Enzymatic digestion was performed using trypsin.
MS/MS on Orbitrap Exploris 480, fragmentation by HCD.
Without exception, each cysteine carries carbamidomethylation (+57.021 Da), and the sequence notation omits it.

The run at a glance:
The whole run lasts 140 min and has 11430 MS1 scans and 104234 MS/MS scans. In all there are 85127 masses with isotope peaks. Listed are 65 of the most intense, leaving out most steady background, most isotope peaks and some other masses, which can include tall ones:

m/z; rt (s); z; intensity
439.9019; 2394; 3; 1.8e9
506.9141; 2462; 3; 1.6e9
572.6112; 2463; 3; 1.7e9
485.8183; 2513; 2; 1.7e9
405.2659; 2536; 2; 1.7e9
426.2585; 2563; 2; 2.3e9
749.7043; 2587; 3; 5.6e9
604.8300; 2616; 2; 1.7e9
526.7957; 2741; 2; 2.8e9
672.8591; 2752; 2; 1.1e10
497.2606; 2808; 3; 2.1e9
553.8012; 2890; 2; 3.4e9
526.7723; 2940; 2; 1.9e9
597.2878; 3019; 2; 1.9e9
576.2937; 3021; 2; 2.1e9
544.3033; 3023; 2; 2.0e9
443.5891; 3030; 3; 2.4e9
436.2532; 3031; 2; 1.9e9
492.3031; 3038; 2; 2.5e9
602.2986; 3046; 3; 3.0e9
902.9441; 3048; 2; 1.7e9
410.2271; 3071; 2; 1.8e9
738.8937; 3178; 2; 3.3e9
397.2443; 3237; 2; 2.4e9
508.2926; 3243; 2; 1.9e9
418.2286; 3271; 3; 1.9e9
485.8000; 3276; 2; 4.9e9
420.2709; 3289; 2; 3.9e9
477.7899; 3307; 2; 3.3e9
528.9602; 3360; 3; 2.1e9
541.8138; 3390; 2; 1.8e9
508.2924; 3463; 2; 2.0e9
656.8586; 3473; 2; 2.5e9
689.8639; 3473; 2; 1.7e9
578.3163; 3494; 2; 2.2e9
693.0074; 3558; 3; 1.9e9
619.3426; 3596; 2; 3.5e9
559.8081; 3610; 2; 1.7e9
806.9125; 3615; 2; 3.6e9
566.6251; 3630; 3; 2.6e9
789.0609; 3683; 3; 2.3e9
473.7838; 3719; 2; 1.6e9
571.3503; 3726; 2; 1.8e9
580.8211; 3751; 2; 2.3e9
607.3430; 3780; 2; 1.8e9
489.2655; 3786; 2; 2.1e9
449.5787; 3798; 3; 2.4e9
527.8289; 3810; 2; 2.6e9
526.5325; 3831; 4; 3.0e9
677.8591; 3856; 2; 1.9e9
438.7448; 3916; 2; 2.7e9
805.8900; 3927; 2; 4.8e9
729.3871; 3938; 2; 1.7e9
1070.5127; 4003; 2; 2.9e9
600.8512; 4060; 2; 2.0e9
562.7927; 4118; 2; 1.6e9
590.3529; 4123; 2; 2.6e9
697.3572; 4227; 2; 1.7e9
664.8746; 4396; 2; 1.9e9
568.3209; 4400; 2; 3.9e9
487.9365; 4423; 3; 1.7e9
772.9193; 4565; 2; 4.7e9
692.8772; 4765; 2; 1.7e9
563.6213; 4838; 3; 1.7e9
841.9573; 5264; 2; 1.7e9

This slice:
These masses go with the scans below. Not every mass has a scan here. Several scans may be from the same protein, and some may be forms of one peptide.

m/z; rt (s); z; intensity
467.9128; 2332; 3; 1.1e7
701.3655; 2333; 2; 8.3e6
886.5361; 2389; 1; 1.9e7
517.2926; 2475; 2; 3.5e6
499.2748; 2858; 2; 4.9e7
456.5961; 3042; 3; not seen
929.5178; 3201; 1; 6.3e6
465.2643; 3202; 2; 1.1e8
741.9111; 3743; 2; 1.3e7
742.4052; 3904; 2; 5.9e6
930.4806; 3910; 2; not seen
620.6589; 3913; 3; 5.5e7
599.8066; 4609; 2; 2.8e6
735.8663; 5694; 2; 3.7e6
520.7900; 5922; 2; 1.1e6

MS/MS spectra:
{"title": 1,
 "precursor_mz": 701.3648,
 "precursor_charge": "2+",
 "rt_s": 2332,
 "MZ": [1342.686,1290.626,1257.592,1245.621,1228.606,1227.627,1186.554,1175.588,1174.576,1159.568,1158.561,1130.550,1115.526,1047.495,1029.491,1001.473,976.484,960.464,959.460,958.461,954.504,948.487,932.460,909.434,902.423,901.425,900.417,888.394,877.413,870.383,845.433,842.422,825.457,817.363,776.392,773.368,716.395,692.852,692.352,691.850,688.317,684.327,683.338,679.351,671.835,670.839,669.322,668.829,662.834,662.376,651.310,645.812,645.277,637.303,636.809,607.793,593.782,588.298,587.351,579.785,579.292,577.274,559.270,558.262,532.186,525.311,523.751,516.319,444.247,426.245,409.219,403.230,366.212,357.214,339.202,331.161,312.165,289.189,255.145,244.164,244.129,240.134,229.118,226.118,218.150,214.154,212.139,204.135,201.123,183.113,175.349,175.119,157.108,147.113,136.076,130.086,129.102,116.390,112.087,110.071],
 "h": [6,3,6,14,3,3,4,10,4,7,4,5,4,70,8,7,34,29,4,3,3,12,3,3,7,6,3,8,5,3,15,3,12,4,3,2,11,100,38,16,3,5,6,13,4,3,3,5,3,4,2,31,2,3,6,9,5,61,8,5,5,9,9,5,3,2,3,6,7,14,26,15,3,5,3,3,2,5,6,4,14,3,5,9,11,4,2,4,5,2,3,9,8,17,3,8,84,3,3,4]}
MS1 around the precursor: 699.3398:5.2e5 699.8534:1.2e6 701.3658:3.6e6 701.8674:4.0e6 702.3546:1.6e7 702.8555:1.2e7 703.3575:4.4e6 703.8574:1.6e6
Suggested sequence: RAGYEAQTVPGPR
Reliability: 99%
Next best: n/a
Protein: Transcriptional regulatory protein ZraR (zraR_3, A0A6N2SY93, Bacteroides intestinalis)
Ion assignments: 692.85 is p-NH3^2+, 692.35 is p-H2O^2+, 976.48 is b9, 409.22 is y4-NH3, 1245.62 is y12, 426.25 is y4, 825.46 is y8, 948.49 is a9, 559.27 is b5-H2O, 577.27 is b5, 175.12 is y1, 157.11 is y1-H2O, 255.15 is y2-NH3, 1130.55 is b11, 579.29 is y11-NH3^2+, 877.41 is b8, 1174.58 is y11, 959.46 is b9-NH3, 1227.63 is b12, 112.09 is R-NH3 immonium, 958.46 is b9-H2O, 136.08 is Y immonium, 1228.61 is y12-NH3, 954.50 is y9, 312.17 is y3-NH3, 525.31 is y5
Probable second peptide in the scan: LDKSDEEAINAAK (2+), giving 147.11 is y1, 218.15 is y2, 229.12 is b2, 289.19 is y3, 357.21 is b3, 403.23 is y4, 444.25 is b4, 587.35 is y6, 688.32 is b6, 716.40 is y7, 845.43 is y8, 888.39 is b8, 960.46 is y9, 1001.47 is b9, 1047.50 is y10, 1115.53 is b10, 1175.59 is y11, 1186.55 is b11, 1257.59 is b12

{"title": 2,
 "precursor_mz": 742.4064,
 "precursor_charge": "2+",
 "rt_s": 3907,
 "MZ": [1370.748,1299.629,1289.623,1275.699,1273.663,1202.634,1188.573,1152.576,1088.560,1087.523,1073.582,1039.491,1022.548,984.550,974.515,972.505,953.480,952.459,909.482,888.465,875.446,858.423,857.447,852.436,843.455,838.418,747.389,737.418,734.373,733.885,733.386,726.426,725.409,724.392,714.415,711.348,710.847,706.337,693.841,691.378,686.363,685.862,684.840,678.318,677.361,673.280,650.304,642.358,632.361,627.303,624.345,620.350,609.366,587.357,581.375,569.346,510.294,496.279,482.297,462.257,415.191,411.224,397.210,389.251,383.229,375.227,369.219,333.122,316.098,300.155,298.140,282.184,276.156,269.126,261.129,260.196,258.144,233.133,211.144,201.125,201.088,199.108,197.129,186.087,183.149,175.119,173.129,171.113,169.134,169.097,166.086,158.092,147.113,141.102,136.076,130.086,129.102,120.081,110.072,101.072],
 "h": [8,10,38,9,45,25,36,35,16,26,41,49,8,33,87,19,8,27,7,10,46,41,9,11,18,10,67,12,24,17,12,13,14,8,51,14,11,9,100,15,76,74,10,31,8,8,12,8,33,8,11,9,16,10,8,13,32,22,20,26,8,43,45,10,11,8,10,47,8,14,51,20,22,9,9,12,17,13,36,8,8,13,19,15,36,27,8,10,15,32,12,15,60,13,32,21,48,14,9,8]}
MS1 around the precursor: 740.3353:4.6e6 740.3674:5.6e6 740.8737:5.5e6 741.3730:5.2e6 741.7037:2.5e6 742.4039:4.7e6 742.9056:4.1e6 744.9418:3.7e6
Suggested sequence: LPAEVVQN[Deamidated]GISVEK
Reliability: 99%
Next best: n/a
Protein: Multidrug efflux RND transporter permease subunit (DWZ95_05840, A0A415NCI8, Bacteroides intestinalis)
Ion assignments: 974.52 is y9, 686.36 is y13^2+ isotope, 685.86 is y13^2+, 747.39 is y7, 147.11 is y1, 298.14 is internal-PAE, 129.10 is y1-H2O, 875.45 is y8, 1273.66 is y12, 397.21 is internal-PAEV, 411.22 is b4, 858.42 is y8-NH3, 1073.58 is y10, 183.15 is a2, 211.14 is b2, 632.36 is y6, 510.29 is b5, 462.26 is y4, 1202.63 is y11, 496.28 is internal-PAEVV, 276.16 is y2, 130.09 is y1-NH3, 482.30 is a5, 282.18 is b3, 733.89 is p-NH3^2+, 258.14 is y2-H2O, 609.37 is b6, 300.16 is internal-AEV, 737.42 is b7, 383.23 is a4, 101.07 is Q immonium, 1022.55 is b10, 375.23 is y3

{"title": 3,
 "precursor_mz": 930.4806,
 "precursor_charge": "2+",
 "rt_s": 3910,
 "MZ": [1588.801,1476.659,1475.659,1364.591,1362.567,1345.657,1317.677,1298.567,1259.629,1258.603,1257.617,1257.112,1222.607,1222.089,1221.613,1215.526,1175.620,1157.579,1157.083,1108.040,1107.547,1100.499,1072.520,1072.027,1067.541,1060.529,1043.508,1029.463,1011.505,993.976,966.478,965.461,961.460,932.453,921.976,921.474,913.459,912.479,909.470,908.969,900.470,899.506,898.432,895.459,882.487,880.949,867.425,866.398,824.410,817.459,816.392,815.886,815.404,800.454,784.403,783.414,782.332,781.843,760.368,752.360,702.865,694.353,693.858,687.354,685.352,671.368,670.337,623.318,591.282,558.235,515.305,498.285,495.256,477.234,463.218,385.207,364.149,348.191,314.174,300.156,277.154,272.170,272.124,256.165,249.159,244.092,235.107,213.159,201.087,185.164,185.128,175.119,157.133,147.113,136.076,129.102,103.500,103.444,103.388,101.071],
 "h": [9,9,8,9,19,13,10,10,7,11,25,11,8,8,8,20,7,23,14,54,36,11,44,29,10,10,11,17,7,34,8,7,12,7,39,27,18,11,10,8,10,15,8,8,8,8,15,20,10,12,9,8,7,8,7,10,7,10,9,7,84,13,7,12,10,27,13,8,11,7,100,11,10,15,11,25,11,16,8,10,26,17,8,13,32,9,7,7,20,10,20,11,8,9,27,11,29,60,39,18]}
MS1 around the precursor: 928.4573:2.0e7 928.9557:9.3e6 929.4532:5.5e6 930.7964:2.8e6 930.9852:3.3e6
Suggested sequence: VLQDQTFEVLGDSRPR
Reliability: 99%
Next best: n/a
Protein: Transcriptional regulatory protein ZraR (zraR_3, A0A6N2SY93, Bacteroides intestinalis)
Ion assignments: 515.31 is y4, 702.87 is y12^2+, 921.98 is p-NH3^2+, 921.47 is p-H2O^2+, 385.21 is internal-VLGD, 101.07 is Q immonium, 272.17 is y2, 477.23 is internal-TFEV, 899.51 is y8, 694.35 is y12-NH3^2+, 1345.66 is b12, 687.35 is y6, 961.46 is b8, 1043.51 is b9-NH3, 498.29 is y4-NH3, 175.12 is y1, 1060.53 is b9, 783.41 is y7-NH3, 824.41 is y14^2+, 685.35 is b6, 185.16 is a2, 1588.80 is b14, 760.37 is y13^2+, 816.39 is y14-NH3^2+ isotope, 880.95 is y15^2+, 815.89 is y14-NH3^2+, 882.49 is y8-NH3, 1175.62 is y10, 1259.63 is y11-NH3, 693.86 is y12-H2O^2+, 213.16 is b2

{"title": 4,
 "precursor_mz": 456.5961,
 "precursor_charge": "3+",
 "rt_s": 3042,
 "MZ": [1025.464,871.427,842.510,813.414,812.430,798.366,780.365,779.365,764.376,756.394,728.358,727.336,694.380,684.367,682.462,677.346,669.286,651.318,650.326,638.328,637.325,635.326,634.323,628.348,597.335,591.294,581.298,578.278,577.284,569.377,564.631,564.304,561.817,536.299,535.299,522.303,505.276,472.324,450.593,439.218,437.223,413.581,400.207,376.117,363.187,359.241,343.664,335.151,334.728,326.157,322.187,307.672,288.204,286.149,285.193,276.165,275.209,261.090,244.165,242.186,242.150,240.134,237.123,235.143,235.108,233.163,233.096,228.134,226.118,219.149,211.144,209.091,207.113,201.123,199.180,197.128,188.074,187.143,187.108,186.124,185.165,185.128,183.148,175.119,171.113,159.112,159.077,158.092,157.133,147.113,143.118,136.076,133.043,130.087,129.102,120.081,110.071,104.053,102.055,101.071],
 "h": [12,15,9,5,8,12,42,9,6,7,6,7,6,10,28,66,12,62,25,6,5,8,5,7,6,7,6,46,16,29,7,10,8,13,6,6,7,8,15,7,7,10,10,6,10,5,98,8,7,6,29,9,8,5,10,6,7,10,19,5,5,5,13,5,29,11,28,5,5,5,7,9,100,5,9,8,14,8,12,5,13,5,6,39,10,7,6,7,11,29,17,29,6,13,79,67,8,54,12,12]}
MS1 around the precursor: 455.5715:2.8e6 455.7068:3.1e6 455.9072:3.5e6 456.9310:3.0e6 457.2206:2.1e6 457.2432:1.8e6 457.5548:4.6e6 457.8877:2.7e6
Suggested sequence: ERREDIPLLAR
Reliability: 99%
Next best: n/a
Protein: Transcriptional regulatory protein ZraR (zraR_3, A0A6N2SY93, Bacteroides intestinalis)
Ion assignments: 343.66 is b5^2+, 175.12 is y1, 569.38 is y5, 682.46 is y6, 450.59 is p-H2O^3+, 102.06 is a1, 413.58 is y10^3+, 285.19 is y5^2+, 400.21 is b6^2+, 335.15 is b5-NH3^2+, 561.82 is b9^2+, 472.32 is y4, 158.09 is y1-NH3, 505.28 is b8^2+, 597.34 is b10^2+, 286.15 is b2, 359.24 is y3

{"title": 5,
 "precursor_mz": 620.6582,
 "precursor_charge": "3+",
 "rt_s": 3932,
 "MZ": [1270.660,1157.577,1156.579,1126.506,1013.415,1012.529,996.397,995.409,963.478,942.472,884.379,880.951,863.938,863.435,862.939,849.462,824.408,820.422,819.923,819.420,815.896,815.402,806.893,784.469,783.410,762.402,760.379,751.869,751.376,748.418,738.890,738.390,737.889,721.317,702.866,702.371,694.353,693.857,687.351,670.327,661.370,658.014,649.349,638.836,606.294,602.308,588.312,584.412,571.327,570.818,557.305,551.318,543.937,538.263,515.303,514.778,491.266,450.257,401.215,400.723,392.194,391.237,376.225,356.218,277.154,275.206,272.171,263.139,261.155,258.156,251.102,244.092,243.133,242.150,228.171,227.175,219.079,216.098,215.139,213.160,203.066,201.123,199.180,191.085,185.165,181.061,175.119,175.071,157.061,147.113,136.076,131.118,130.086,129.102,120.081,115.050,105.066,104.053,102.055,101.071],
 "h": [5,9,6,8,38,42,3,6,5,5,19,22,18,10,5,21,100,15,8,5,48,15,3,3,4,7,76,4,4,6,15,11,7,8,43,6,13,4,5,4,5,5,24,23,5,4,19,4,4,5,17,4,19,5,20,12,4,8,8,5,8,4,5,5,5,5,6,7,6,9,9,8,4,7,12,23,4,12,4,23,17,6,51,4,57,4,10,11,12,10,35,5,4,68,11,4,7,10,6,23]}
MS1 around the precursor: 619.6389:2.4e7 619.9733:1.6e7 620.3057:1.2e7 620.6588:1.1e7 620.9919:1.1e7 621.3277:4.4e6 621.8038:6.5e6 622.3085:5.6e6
The same neutral mass as scan 3, at another charge and at about the same time. Recurring here: scan 3's y1, y2, y4, y6, y12^2+, y13^2+, y14^2+ and y15^2+.
Suggested sequence: VLQDQTFEVLGDSRPR
Reliability: 99%
Next best: n/a
Protein: Transcriptional regulatory protein ZraR (zraR_3, A0A6N2SY93, Bacteroides intestinalis)
Ion assignments: 824.41 is y14^2+, 760.38 is y13^2+, 185.17 is a2, 815.90 is y14-NH3^2+, 702.87 is y12^2+, 101.07 is Q immonium, 213.16 is b2, 638.84 is y11^2+, 880.95 is y15^2+, 515.30 is y4, 588.31 is y10^2+, 203.07 is internal-DS, 694.35 is y12-NH3^2+, 514.78 is y9^2+, 216.10 is internal-QD-CO, 175.07 is internal-DS-CO, 120.08 is F immonium, 175.12 is y1, 258.16 is y4^2+, 1157.58 is b10-NH3 isotope, 244.09 is internal-QD, 450.26 is y8^2+, 242.15 is internal-LQ, 1156.58 is b10-NH3, 102.06 is E immonium, 272.17 is y2, 400.72 is y7^2+, 687.35 is y6, 670.33 is y6-NH3, 693.86 is y12-H2O^2+, 751.87 is y13-NH3^2+, 751.38 is y13-H2O^2+, 783.41 is y7-NH3

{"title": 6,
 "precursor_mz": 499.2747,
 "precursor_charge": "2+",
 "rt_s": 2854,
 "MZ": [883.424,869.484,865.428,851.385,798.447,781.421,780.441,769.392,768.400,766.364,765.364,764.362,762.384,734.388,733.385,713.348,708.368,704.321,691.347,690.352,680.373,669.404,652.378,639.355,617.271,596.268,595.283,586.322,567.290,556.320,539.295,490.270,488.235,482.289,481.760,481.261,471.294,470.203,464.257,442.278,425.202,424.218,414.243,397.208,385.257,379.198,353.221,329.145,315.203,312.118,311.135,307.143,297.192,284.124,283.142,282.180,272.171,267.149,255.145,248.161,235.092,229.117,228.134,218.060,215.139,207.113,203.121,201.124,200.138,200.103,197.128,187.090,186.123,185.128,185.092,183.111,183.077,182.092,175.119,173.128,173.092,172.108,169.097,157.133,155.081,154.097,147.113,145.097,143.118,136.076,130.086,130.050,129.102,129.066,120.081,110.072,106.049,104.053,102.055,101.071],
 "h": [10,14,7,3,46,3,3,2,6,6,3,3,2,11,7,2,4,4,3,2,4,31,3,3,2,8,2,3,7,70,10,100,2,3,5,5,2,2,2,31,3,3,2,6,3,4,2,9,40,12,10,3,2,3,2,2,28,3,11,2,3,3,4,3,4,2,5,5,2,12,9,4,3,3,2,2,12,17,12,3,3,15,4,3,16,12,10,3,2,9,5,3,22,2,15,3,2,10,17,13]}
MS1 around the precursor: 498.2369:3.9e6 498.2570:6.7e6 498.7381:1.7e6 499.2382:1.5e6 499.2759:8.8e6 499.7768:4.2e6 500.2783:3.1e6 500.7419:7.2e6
Suggested sequence: QAEINGLPR
Reliability: 75%
Next best: QAELNGLPR (25%)
Leucine and isoleucine cannot be told apart here.
Protein: Transcriptional regulatory protein ZraR (zraR_3, A0A6N2SY93, Bacteroides intestinalis)
Ion assignments, taking the likeliest candidate: 490.27 is p-H2O^2+, 556.32 is y5, 798.45 is y7, 669.40 is y6, 442.28 is y4, 272.17 is y2, 102.06 is E immonium, 182.09 is b2-H2O, 172.11 is a2, 869.48 is y8, 101.07 is a1, 200.10 is b2, 312.12 is b3-NH3, 175.12 is y1, 183.08 is b2-NH3, 255.15 is y2-NH3, 311.14 is b3-H2O, 539.30 is y5-NH3, 329.15 is b3, 596.27 is b6-NH3, 228.13 is internal-IN, 708.37 is b7-H2O, 385.26 is y3, 652.38 is y6-NH3, 424.22 is b4-H2O, 425.20 is b4-NH3, 780.44 is y7-H2O, 781.42 is y7-NH3, 595.28 is b6-H2O, 200.14 is internal-IN-CO

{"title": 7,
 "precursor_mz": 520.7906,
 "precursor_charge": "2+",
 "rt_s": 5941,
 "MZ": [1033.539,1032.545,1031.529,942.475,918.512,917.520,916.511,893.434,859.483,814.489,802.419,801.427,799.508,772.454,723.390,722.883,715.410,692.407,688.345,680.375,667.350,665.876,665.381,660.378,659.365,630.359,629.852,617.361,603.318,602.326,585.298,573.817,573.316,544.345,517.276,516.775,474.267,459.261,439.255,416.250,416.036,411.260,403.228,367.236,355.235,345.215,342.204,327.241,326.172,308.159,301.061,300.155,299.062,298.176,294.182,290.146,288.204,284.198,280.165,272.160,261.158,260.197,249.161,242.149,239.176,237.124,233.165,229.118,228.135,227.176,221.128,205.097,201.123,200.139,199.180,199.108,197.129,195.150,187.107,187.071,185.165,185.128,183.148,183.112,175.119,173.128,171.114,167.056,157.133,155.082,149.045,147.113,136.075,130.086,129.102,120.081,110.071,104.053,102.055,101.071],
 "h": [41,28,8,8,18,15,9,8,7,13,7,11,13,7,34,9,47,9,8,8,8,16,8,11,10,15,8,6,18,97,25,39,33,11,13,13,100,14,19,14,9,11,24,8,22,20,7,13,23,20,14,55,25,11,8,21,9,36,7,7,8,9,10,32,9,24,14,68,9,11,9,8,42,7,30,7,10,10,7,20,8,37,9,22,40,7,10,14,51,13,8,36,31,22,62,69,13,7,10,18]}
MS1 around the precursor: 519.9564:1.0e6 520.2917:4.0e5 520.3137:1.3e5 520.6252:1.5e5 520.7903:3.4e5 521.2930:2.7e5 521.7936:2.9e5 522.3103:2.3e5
Suggested sequence: [Gln->pyro-Glu]-QTILQALDR
Reliability: 99%
Next best: n/a
Protein: Transcriptional regulatory protein ZraR (zraR_3, A0A6N2SY93, Bacteroides intestinalis)
Ion assignments: 474.27 is y4, 602.33 is y5, 300.16 is internal-ALD, 715.41 is y6, 175.12 is y1, 585.30 is y5-NH3, 403.23 is y3, 326.17 is b3, 355.24 is internal-ILQ, 290.15 is y2, 308.16 is b3-H2O, 439.26 is b4, 101.07 is Q immonium, 411.26 is a4, 298.18 is a3

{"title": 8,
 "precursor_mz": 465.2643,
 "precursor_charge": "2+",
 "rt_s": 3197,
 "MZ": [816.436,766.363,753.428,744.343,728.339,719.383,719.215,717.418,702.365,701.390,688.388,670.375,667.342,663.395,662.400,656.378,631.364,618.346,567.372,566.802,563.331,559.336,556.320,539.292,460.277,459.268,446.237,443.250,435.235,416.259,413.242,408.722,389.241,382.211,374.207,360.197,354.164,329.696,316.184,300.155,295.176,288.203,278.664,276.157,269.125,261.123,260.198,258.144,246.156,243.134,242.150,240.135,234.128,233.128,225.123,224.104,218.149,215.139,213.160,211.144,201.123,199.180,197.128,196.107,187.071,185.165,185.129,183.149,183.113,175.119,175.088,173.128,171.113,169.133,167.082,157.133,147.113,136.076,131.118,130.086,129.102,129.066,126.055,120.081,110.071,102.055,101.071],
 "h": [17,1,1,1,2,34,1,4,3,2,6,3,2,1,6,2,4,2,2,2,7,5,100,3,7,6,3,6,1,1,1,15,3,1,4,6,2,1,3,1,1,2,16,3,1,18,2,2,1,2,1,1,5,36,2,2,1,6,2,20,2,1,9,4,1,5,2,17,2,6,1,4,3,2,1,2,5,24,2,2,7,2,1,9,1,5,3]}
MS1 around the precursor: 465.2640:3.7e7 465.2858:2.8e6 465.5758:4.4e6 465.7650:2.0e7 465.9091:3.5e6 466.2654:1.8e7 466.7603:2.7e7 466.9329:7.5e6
Suggested sequence: LPYPGNIR
Reliability: 99%
Next best: n/a
Protein: Transcriptional regulatory protein ZraR (zraR_3, A0A6N2SY93, Bacteroides intestinalis)
Ion assignments: 556.32 is y5, 233.13 is internal-PY-CO, 719.38 is y6, 136.08 is Y immonium, 211.14 is b2, 261.12 is internal-PY, 816.44 is y7, 183.15 is a2, 278.66 is y5^2+, 408.72 is y7^2+, 175.12 is y1, 360.20 is y6^2+, 459.27 is y4, 374.21 is b3, 539.29 is y5-NH3, 288.20 is y2, 269.13 is internal-PGN, 382.21 is internal-PGNI

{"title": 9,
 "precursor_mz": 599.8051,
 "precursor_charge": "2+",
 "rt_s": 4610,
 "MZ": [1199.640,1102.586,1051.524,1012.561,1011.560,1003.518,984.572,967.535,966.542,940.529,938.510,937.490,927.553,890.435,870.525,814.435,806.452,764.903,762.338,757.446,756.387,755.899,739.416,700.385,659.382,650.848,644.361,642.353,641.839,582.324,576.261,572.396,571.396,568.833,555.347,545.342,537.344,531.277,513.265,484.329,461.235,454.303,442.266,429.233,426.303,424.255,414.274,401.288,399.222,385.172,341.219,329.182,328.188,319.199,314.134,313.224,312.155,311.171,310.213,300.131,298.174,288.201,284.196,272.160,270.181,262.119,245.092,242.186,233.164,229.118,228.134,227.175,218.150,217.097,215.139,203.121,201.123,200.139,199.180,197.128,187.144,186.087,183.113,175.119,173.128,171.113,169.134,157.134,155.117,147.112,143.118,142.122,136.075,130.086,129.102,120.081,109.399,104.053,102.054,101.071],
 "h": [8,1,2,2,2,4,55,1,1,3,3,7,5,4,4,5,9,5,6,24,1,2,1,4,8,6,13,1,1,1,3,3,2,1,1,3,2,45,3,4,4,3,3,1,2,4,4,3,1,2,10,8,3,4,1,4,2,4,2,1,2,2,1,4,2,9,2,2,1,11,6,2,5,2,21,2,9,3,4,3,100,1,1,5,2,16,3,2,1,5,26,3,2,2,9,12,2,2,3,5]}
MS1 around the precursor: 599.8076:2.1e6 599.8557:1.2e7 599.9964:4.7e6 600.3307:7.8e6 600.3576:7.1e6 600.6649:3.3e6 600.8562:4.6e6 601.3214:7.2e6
Suggested sequence: FNMFNSAVIR
Reliability: 90%
Next best: n/a
Protein: Multidrug efflux RND transporter permease subunit (DWZ95_05840, A0A415NCI8, Bacteroides intestinalis)
Ion assignments: 120.08 is F immonium, 806.45 is y7, 262.12 is b2, 659.38 is y6, 937.49 is y8, 175.12 is y1, 545.34 is y5, 288.20 is y2, 245.09 is b2-NH3, 104.05 is M immonium, 1051.52 is y9, 642.35 is y6-NH3
Probable second peptide in the scan: TIGGIIIPDTAK (2+), giving 147.11 is y1, 215.14 is b2, 218.15 is y2, 272.16 is b3, 319.20 is y3, 329.18 is b4, 442.27 is b5, 531.28 is y5, 555.35 is b6, 644.36 is y6, 757.45 is y7, 870.53 is y8, 927.55 is y9, 984.57 is y10

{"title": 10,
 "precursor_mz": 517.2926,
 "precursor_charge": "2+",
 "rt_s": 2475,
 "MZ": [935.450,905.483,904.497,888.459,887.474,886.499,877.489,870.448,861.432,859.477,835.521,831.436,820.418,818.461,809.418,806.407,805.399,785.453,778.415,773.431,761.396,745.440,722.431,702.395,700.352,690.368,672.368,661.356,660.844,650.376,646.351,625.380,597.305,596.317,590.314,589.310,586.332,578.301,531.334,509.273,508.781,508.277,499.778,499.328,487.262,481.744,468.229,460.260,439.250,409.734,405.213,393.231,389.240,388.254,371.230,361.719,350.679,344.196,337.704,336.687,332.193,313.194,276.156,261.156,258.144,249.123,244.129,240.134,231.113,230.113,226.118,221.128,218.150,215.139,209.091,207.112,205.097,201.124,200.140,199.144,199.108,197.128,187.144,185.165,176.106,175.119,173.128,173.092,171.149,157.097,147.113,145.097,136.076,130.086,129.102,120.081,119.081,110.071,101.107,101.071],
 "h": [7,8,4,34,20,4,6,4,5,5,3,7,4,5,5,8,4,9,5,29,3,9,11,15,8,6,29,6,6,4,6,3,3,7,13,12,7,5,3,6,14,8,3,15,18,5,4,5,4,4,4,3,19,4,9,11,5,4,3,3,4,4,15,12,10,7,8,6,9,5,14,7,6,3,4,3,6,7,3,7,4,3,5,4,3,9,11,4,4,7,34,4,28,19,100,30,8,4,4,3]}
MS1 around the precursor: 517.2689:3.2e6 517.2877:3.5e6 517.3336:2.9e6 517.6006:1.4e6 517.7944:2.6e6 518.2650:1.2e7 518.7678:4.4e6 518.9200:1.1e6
Suggested sequence: VGRFELANK
Reliability: 99%
Next best: n/a
Protein: Transcriptional regulatory protein ZraR (zraR_3, A0A6N2SY93, Bacteroides intestinalis)
Ion assignments: 129.10 is a2, 147.11 is y1, 120.08 is F immonium, 773.43 is b7, 887.47 is b8, 130.09 is y1-NH3, 702.40 is b6, 508.78 is p-NH3^2+, 261.16 is y2, 589.31 is b5, 745.44 is a7, 244.13 is y2-NH3, 157.10 is b2, 877.49 is y7, 859.48 is y7-H2O, 313.19 is b3, 439.25 is y7^2+, 870.45 is b8-NH3, 332.19 is y3, 101.11 is K immonium
Probable second peptide in the scan: FGGTSVGSAPR (2+), giving 175.12 is y1, 205.10 is b2, 487.26 is y5, 586.33 is y6, 831.44 is y9, 888.46 is y10

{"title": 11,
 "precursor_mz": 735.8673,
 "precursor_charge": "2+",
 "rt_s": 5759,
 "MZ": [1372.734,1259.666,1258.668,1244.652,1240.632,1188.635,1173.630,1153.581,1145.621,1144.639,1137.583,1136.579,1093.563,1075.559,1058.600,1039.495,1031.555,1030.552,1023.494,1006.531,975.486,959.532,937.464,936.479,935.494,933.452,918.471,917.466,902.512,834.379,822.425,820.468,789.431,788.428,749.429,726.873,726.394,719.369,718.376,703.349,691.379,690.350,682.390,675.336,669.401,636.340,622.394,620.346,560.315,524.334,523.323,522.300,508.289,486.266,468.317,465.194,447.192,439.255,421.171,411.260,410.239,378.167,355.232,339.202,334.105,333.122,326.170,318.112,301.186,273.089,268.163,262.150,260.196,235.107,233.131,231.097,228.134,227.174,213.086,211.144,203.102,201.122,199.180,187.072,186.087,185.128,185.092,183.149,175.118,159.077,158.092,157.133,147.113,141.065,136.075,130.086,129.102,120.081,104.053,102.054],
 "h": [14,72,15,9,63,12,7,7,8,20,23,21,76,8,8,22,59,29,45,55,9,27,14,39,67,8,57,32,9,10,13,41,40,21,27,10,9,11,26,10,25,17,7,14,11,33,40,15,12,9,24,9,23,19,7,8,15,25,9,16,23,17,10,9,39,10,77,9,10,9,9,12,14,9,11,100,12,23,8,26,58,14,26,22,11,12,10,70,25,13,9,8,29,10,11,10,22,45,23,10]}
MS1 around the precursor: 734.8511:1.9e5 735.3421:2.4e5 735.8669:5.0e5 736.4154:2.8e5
Suggested sequence: TEFSADALNFLSR
Reliability: 99%
Next best: n/a
Protein: Transcriptional regulatory protein ZraR (zraR_3, A0A6N2SY93, Bacteroides intestinalis)
Ion assignments: 231.10 is b2, 1093.56 is y10, 935.49 is y8, 1240.63 is y11, 203.10 is a2, 918.47 is y8-NH3, 1006.53 is y9, 120.08 is F immonium, 820.47 is y7, 636.34 is y5, 749.43 is y6, 175.12 is y1, 378.17 is b3, 447.19 is b4-H2O, 262.15 is y2, 102.05 is E immonium, 522.30 is y4, 421.17 is internal-FSAD, 158.09 is y1-NH3, 213.09 is b2-H2O, 1075.56 is y10-H2O, 465.19 is b4
Probable second peptide in the scan: DAM[Oxidation]LSNMACSLIK (2+), giving 147.11 is y1, 187.07 is b2, 260.20 is y2, 334.11 is b3, 620.35 is y5, 691.38 is y6, 822.43 is y7, 1023.49 is y9, 1136.58 is y10

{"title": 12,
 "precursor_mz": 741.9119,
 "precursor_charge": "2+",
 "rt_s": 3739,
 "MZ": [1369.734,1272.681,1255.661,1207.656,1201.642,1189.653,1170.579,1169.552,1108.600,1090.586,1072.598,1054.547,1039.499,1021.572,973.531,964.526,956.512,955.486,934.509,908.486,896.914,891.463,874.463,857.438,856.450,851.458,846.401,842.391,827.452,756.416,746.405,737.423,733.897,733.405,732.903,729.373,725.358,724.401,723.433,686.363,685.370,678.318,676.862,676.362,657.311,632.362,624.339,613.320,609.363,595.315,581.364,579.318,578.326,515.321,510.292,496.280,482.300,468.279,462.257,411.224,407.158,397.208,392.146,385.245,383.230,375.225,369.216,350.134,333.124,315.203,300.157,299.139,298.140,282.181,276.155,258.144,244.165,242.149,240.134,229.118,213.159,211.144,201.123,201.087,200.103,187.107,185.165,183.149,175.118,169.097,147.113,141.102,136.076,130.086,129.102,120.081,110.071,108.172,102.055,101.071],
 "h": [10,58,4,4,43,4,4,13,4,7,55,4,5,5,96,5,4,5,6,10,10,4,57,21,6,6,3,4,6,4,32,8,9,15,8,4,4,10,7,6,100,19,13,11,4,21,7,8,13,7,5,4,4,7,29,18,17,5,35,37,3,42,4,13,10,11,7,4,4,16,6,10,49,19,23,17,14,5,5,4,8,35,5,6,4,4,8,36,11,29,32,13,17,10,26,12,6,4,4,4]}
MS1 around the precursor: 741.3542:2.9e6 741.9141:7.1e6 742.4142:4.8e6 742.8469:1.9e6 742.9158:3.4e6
Compared with scan 2, the neutral mass is about 0.99 Da lighter. The peaks in common include scan 2's b5, b6, b7, y1, y2, y3, y4 and y6. Shifted by that mass: that scan's b10 to 1021.57, y7 to 746.41, y8 to 874.46, y9 to 973.53, y10 to 1072.60.
Suggested sequence: LPAEVVQNGISVEK
Reliability: 99%
Next best: n/a
Protein: Multidrug efflux RND transporter permease subunit (DWZ95_05840, A0A415NCI8, Bacteroides intestinalis)
Ion assignments: 685.37 is y13^2+, 973.53 is y9, 1272.68 is y12, 874.46 is y8, 1072.60 is y10, 298.14 is internal-PAE, 1201.64 is y11, 397.21 is internal-PAEV, 411.22 is b4, 183.15 is a2, 211.14 is b2, 462.26 is y4, 746.41 is y7, 147.11 is y1, 169.10 is internal-PA, 510.29 is b5, 129.10 is y1-H2O, 276.16 is y2, 857.44 is y8-NH3, 632.36 is y6, 282.18 is b3, 496.28 is internal-PAEVV, 482.30 is a5, 258.14 is y2-H2O, 733.41 is p-NH3^2+, 676.86 is y13-NH3^2+, 609.36 is b6, 141.10 is internal-PA-CO, 375.23 is y3, 676.36 is y13-H2O^2+, 1369.73 is y13, 908.49 is b9, 130.09 is y1-NH3, 383.23 is a4, 732.90 is p-H2O^2+, 737.42 is b7, 624.34 is internal-PAEVVQ, 1090.59 is b11-H2O, 201.09 is internal-AE, 300.16 is internal-AEV, 851.46 is b8, 856.45 is y8-H2O, 201.12 is internal-IS, 581.36 is a6, 1021.57 is b10, 187.11 is internal-SV, 956.51 is y9-NH3, 1255.66 is y12-NH3, 729.37 is y7-NH3, 101.07 is Q immonium, 891.46 is b9-NH3, 1189.65 is b12-H2O, 102.06 is E immonium, 229.12 is internal-EV, 1108.60 is b11

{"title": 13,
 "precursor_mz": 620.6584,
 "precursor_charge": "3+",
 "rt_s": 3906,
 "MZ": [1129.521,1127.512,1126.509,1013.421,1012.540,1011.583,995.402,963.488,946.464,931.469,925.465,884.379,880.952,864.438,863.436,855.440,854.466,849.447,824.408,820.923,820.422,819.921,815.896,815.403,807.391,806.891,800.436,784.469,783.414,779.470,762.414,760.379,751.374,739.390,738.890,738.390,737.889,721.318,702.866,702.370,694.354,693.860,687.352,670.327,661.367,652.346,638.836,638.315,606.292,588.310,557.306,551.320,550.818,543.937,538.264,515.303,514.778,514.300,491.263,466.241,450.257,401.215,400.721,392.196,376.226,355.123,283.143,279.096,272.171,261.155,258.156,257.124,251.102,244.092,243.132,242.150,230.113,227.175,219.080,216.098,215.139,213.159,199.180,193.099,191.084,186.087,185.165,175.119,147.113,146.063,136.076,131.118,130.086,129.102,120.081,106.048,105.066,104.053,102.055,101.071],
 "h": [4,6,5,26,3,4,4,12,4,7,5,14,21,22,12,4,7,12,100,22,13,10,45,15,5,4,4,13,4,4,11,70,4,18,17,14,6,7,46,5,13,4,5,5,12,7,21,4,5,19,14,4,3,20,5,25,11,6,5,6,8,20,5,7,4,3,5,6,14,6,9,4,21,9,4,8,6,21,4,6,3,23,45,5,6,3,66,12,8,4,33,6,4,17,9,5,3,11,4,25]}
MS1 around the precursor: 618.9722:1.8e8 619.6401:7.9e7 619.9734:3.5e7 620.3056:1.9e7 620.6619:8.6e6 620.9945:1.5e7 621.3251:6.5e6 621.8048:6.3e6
Same precursor as scan 5 and at about the same time. The peaks in common include scan 5's y8^2+, y9^2+, y10^2+, y11^2+, y12^2+, y13^2+, y14^2+ and y15^2+.
Suggested sequence: VLQDQTFEVLGDSRPR
Reliability: 99%
Next best: n/a
Protein: Transcriptional regulatory protein ZraR (zraR_3, A0A6N2SY93, Bacteroides intestinalis)
Ion assignments: 824.41 is y14^2+, 760.38 is y13^2+, 185.17 is a2, 702.87 is y12^2+, 815.90 is y14-NH3^2+, 515.30 is y4, 101.07 is Q immonium, 213.16 is b2, 638.84 is y11^2+, 880.95 is y15^2+, 588.31 is y10^2+, 272.17 is y2, 694.35 is y12-NH3^2+, 175.12 is y1, 514.78 is y9^2+, 244.09 is internal-QD, 258.16 is y4^2+, 120.08 is F immonium, 242.15 is internal-LQ, 450.26 is y8^2+, 216.10 is internal-QD-CO, 230.11 is internal-QT, 670.33 is y6-NH3, 687.35 is y6, 400.72 is y7^2+, 693.86 is y12-H2O^2+, 783.41 is y7-NH3, 751.37 is y13-H2O^2+, 800.44 is y7, 102.06 is E immonium
Probable second peptide in the scan: LLEYDDVMNK (2+), giving 147.11 is y1, 227.18 is b2, 261.16 is y2, 392.20 is y3, 491.26 is y4, 606.29 is y5, 721.32 is y6, 884.38 is y7, 1013.42 is y8, 1126.51 is y9

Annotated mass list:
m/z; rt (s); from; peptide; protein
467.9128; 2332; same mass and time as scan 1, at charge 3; RAGYEAQTVPGPR; Transcriptional regulatory protein ZraR (A0A6N2SY93)
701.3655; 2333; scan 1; RAGYEAQTVPGPR; Transcriptional regulatory protein ZraR (A0A6N2SY93)
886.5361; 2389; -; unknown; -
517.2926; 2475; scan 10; VGRFELANK; Transcriptional regulatory protein ZraR (A0A6N2SY93)
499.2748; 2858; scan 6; QAEINGLPR (I or L uncertain); Transcriptional regulatory protein ZraR (A0A6N2SY93)
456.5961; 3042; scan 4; ERREDIPLLAR; Transcriptional regulatory protein ZraR (A0A6N2SY93)
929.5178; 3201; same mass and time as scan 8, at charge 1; LPYPGNIR; Transcriptional regulatory protein ZraR (A0A6N2SY93)
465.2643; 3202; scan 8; LPYPGNIR; Transcriptional regulatory protein ZraR (A0A6N2SY93)
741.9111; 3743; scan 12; LPAEVVQNGISVEK; Multidrug efflux RND transporter permease subunit (A0A415NCI8)
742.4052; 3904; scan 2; LPAEVVQN[Deamidated]GISVEK; Multidrug efflux RND transporter permease subunit (A0A415NCI8)
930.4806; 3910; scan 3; VLQDQTFEVLGDSRPR; Transcriptional regulatory protein ZraR (A0A6N2SY93)
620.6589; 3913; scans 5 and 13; VLQDQTFEVLGDSRPR; Transcriptional regulatory protein ZraR (A0A6N2SY93)
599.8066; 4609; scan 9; FNMFNSAVIR; Multidrug efflux RND transporter permease subunit (A0A415NCI8)
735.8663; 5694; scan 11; TEFSADALNFLSR; Transcriptional regulatory protein ZraR (A0A6N2SY93)
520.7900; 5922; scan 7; [Gln->pyro-Glu]-QTILQALDR; Transcriptional regulatory protein ZraR (A0A6N2SY93)

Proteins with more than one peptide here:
- Scans 1, 3, 4, 5, 6, 7, 8, 10, 11 and 13: 8 peptides of Transcriptional regulatory protein ZraR (zraR_3, A0A6N2SY93, Bacteroides intestinalis). These scans cover residues 21-33, 227-235, 257-272, 315-325, 331-360 and 413-421 of its 454 residues.
- Scans 2, 9 and 12: 2 peptides of Multidrug efflux RND transporter permease subunit (DWZ95_05840, A0A415NCI8, Bacteroides intestinalis). These scans cover residues 119-132 and 812-821 of its 1043 residues.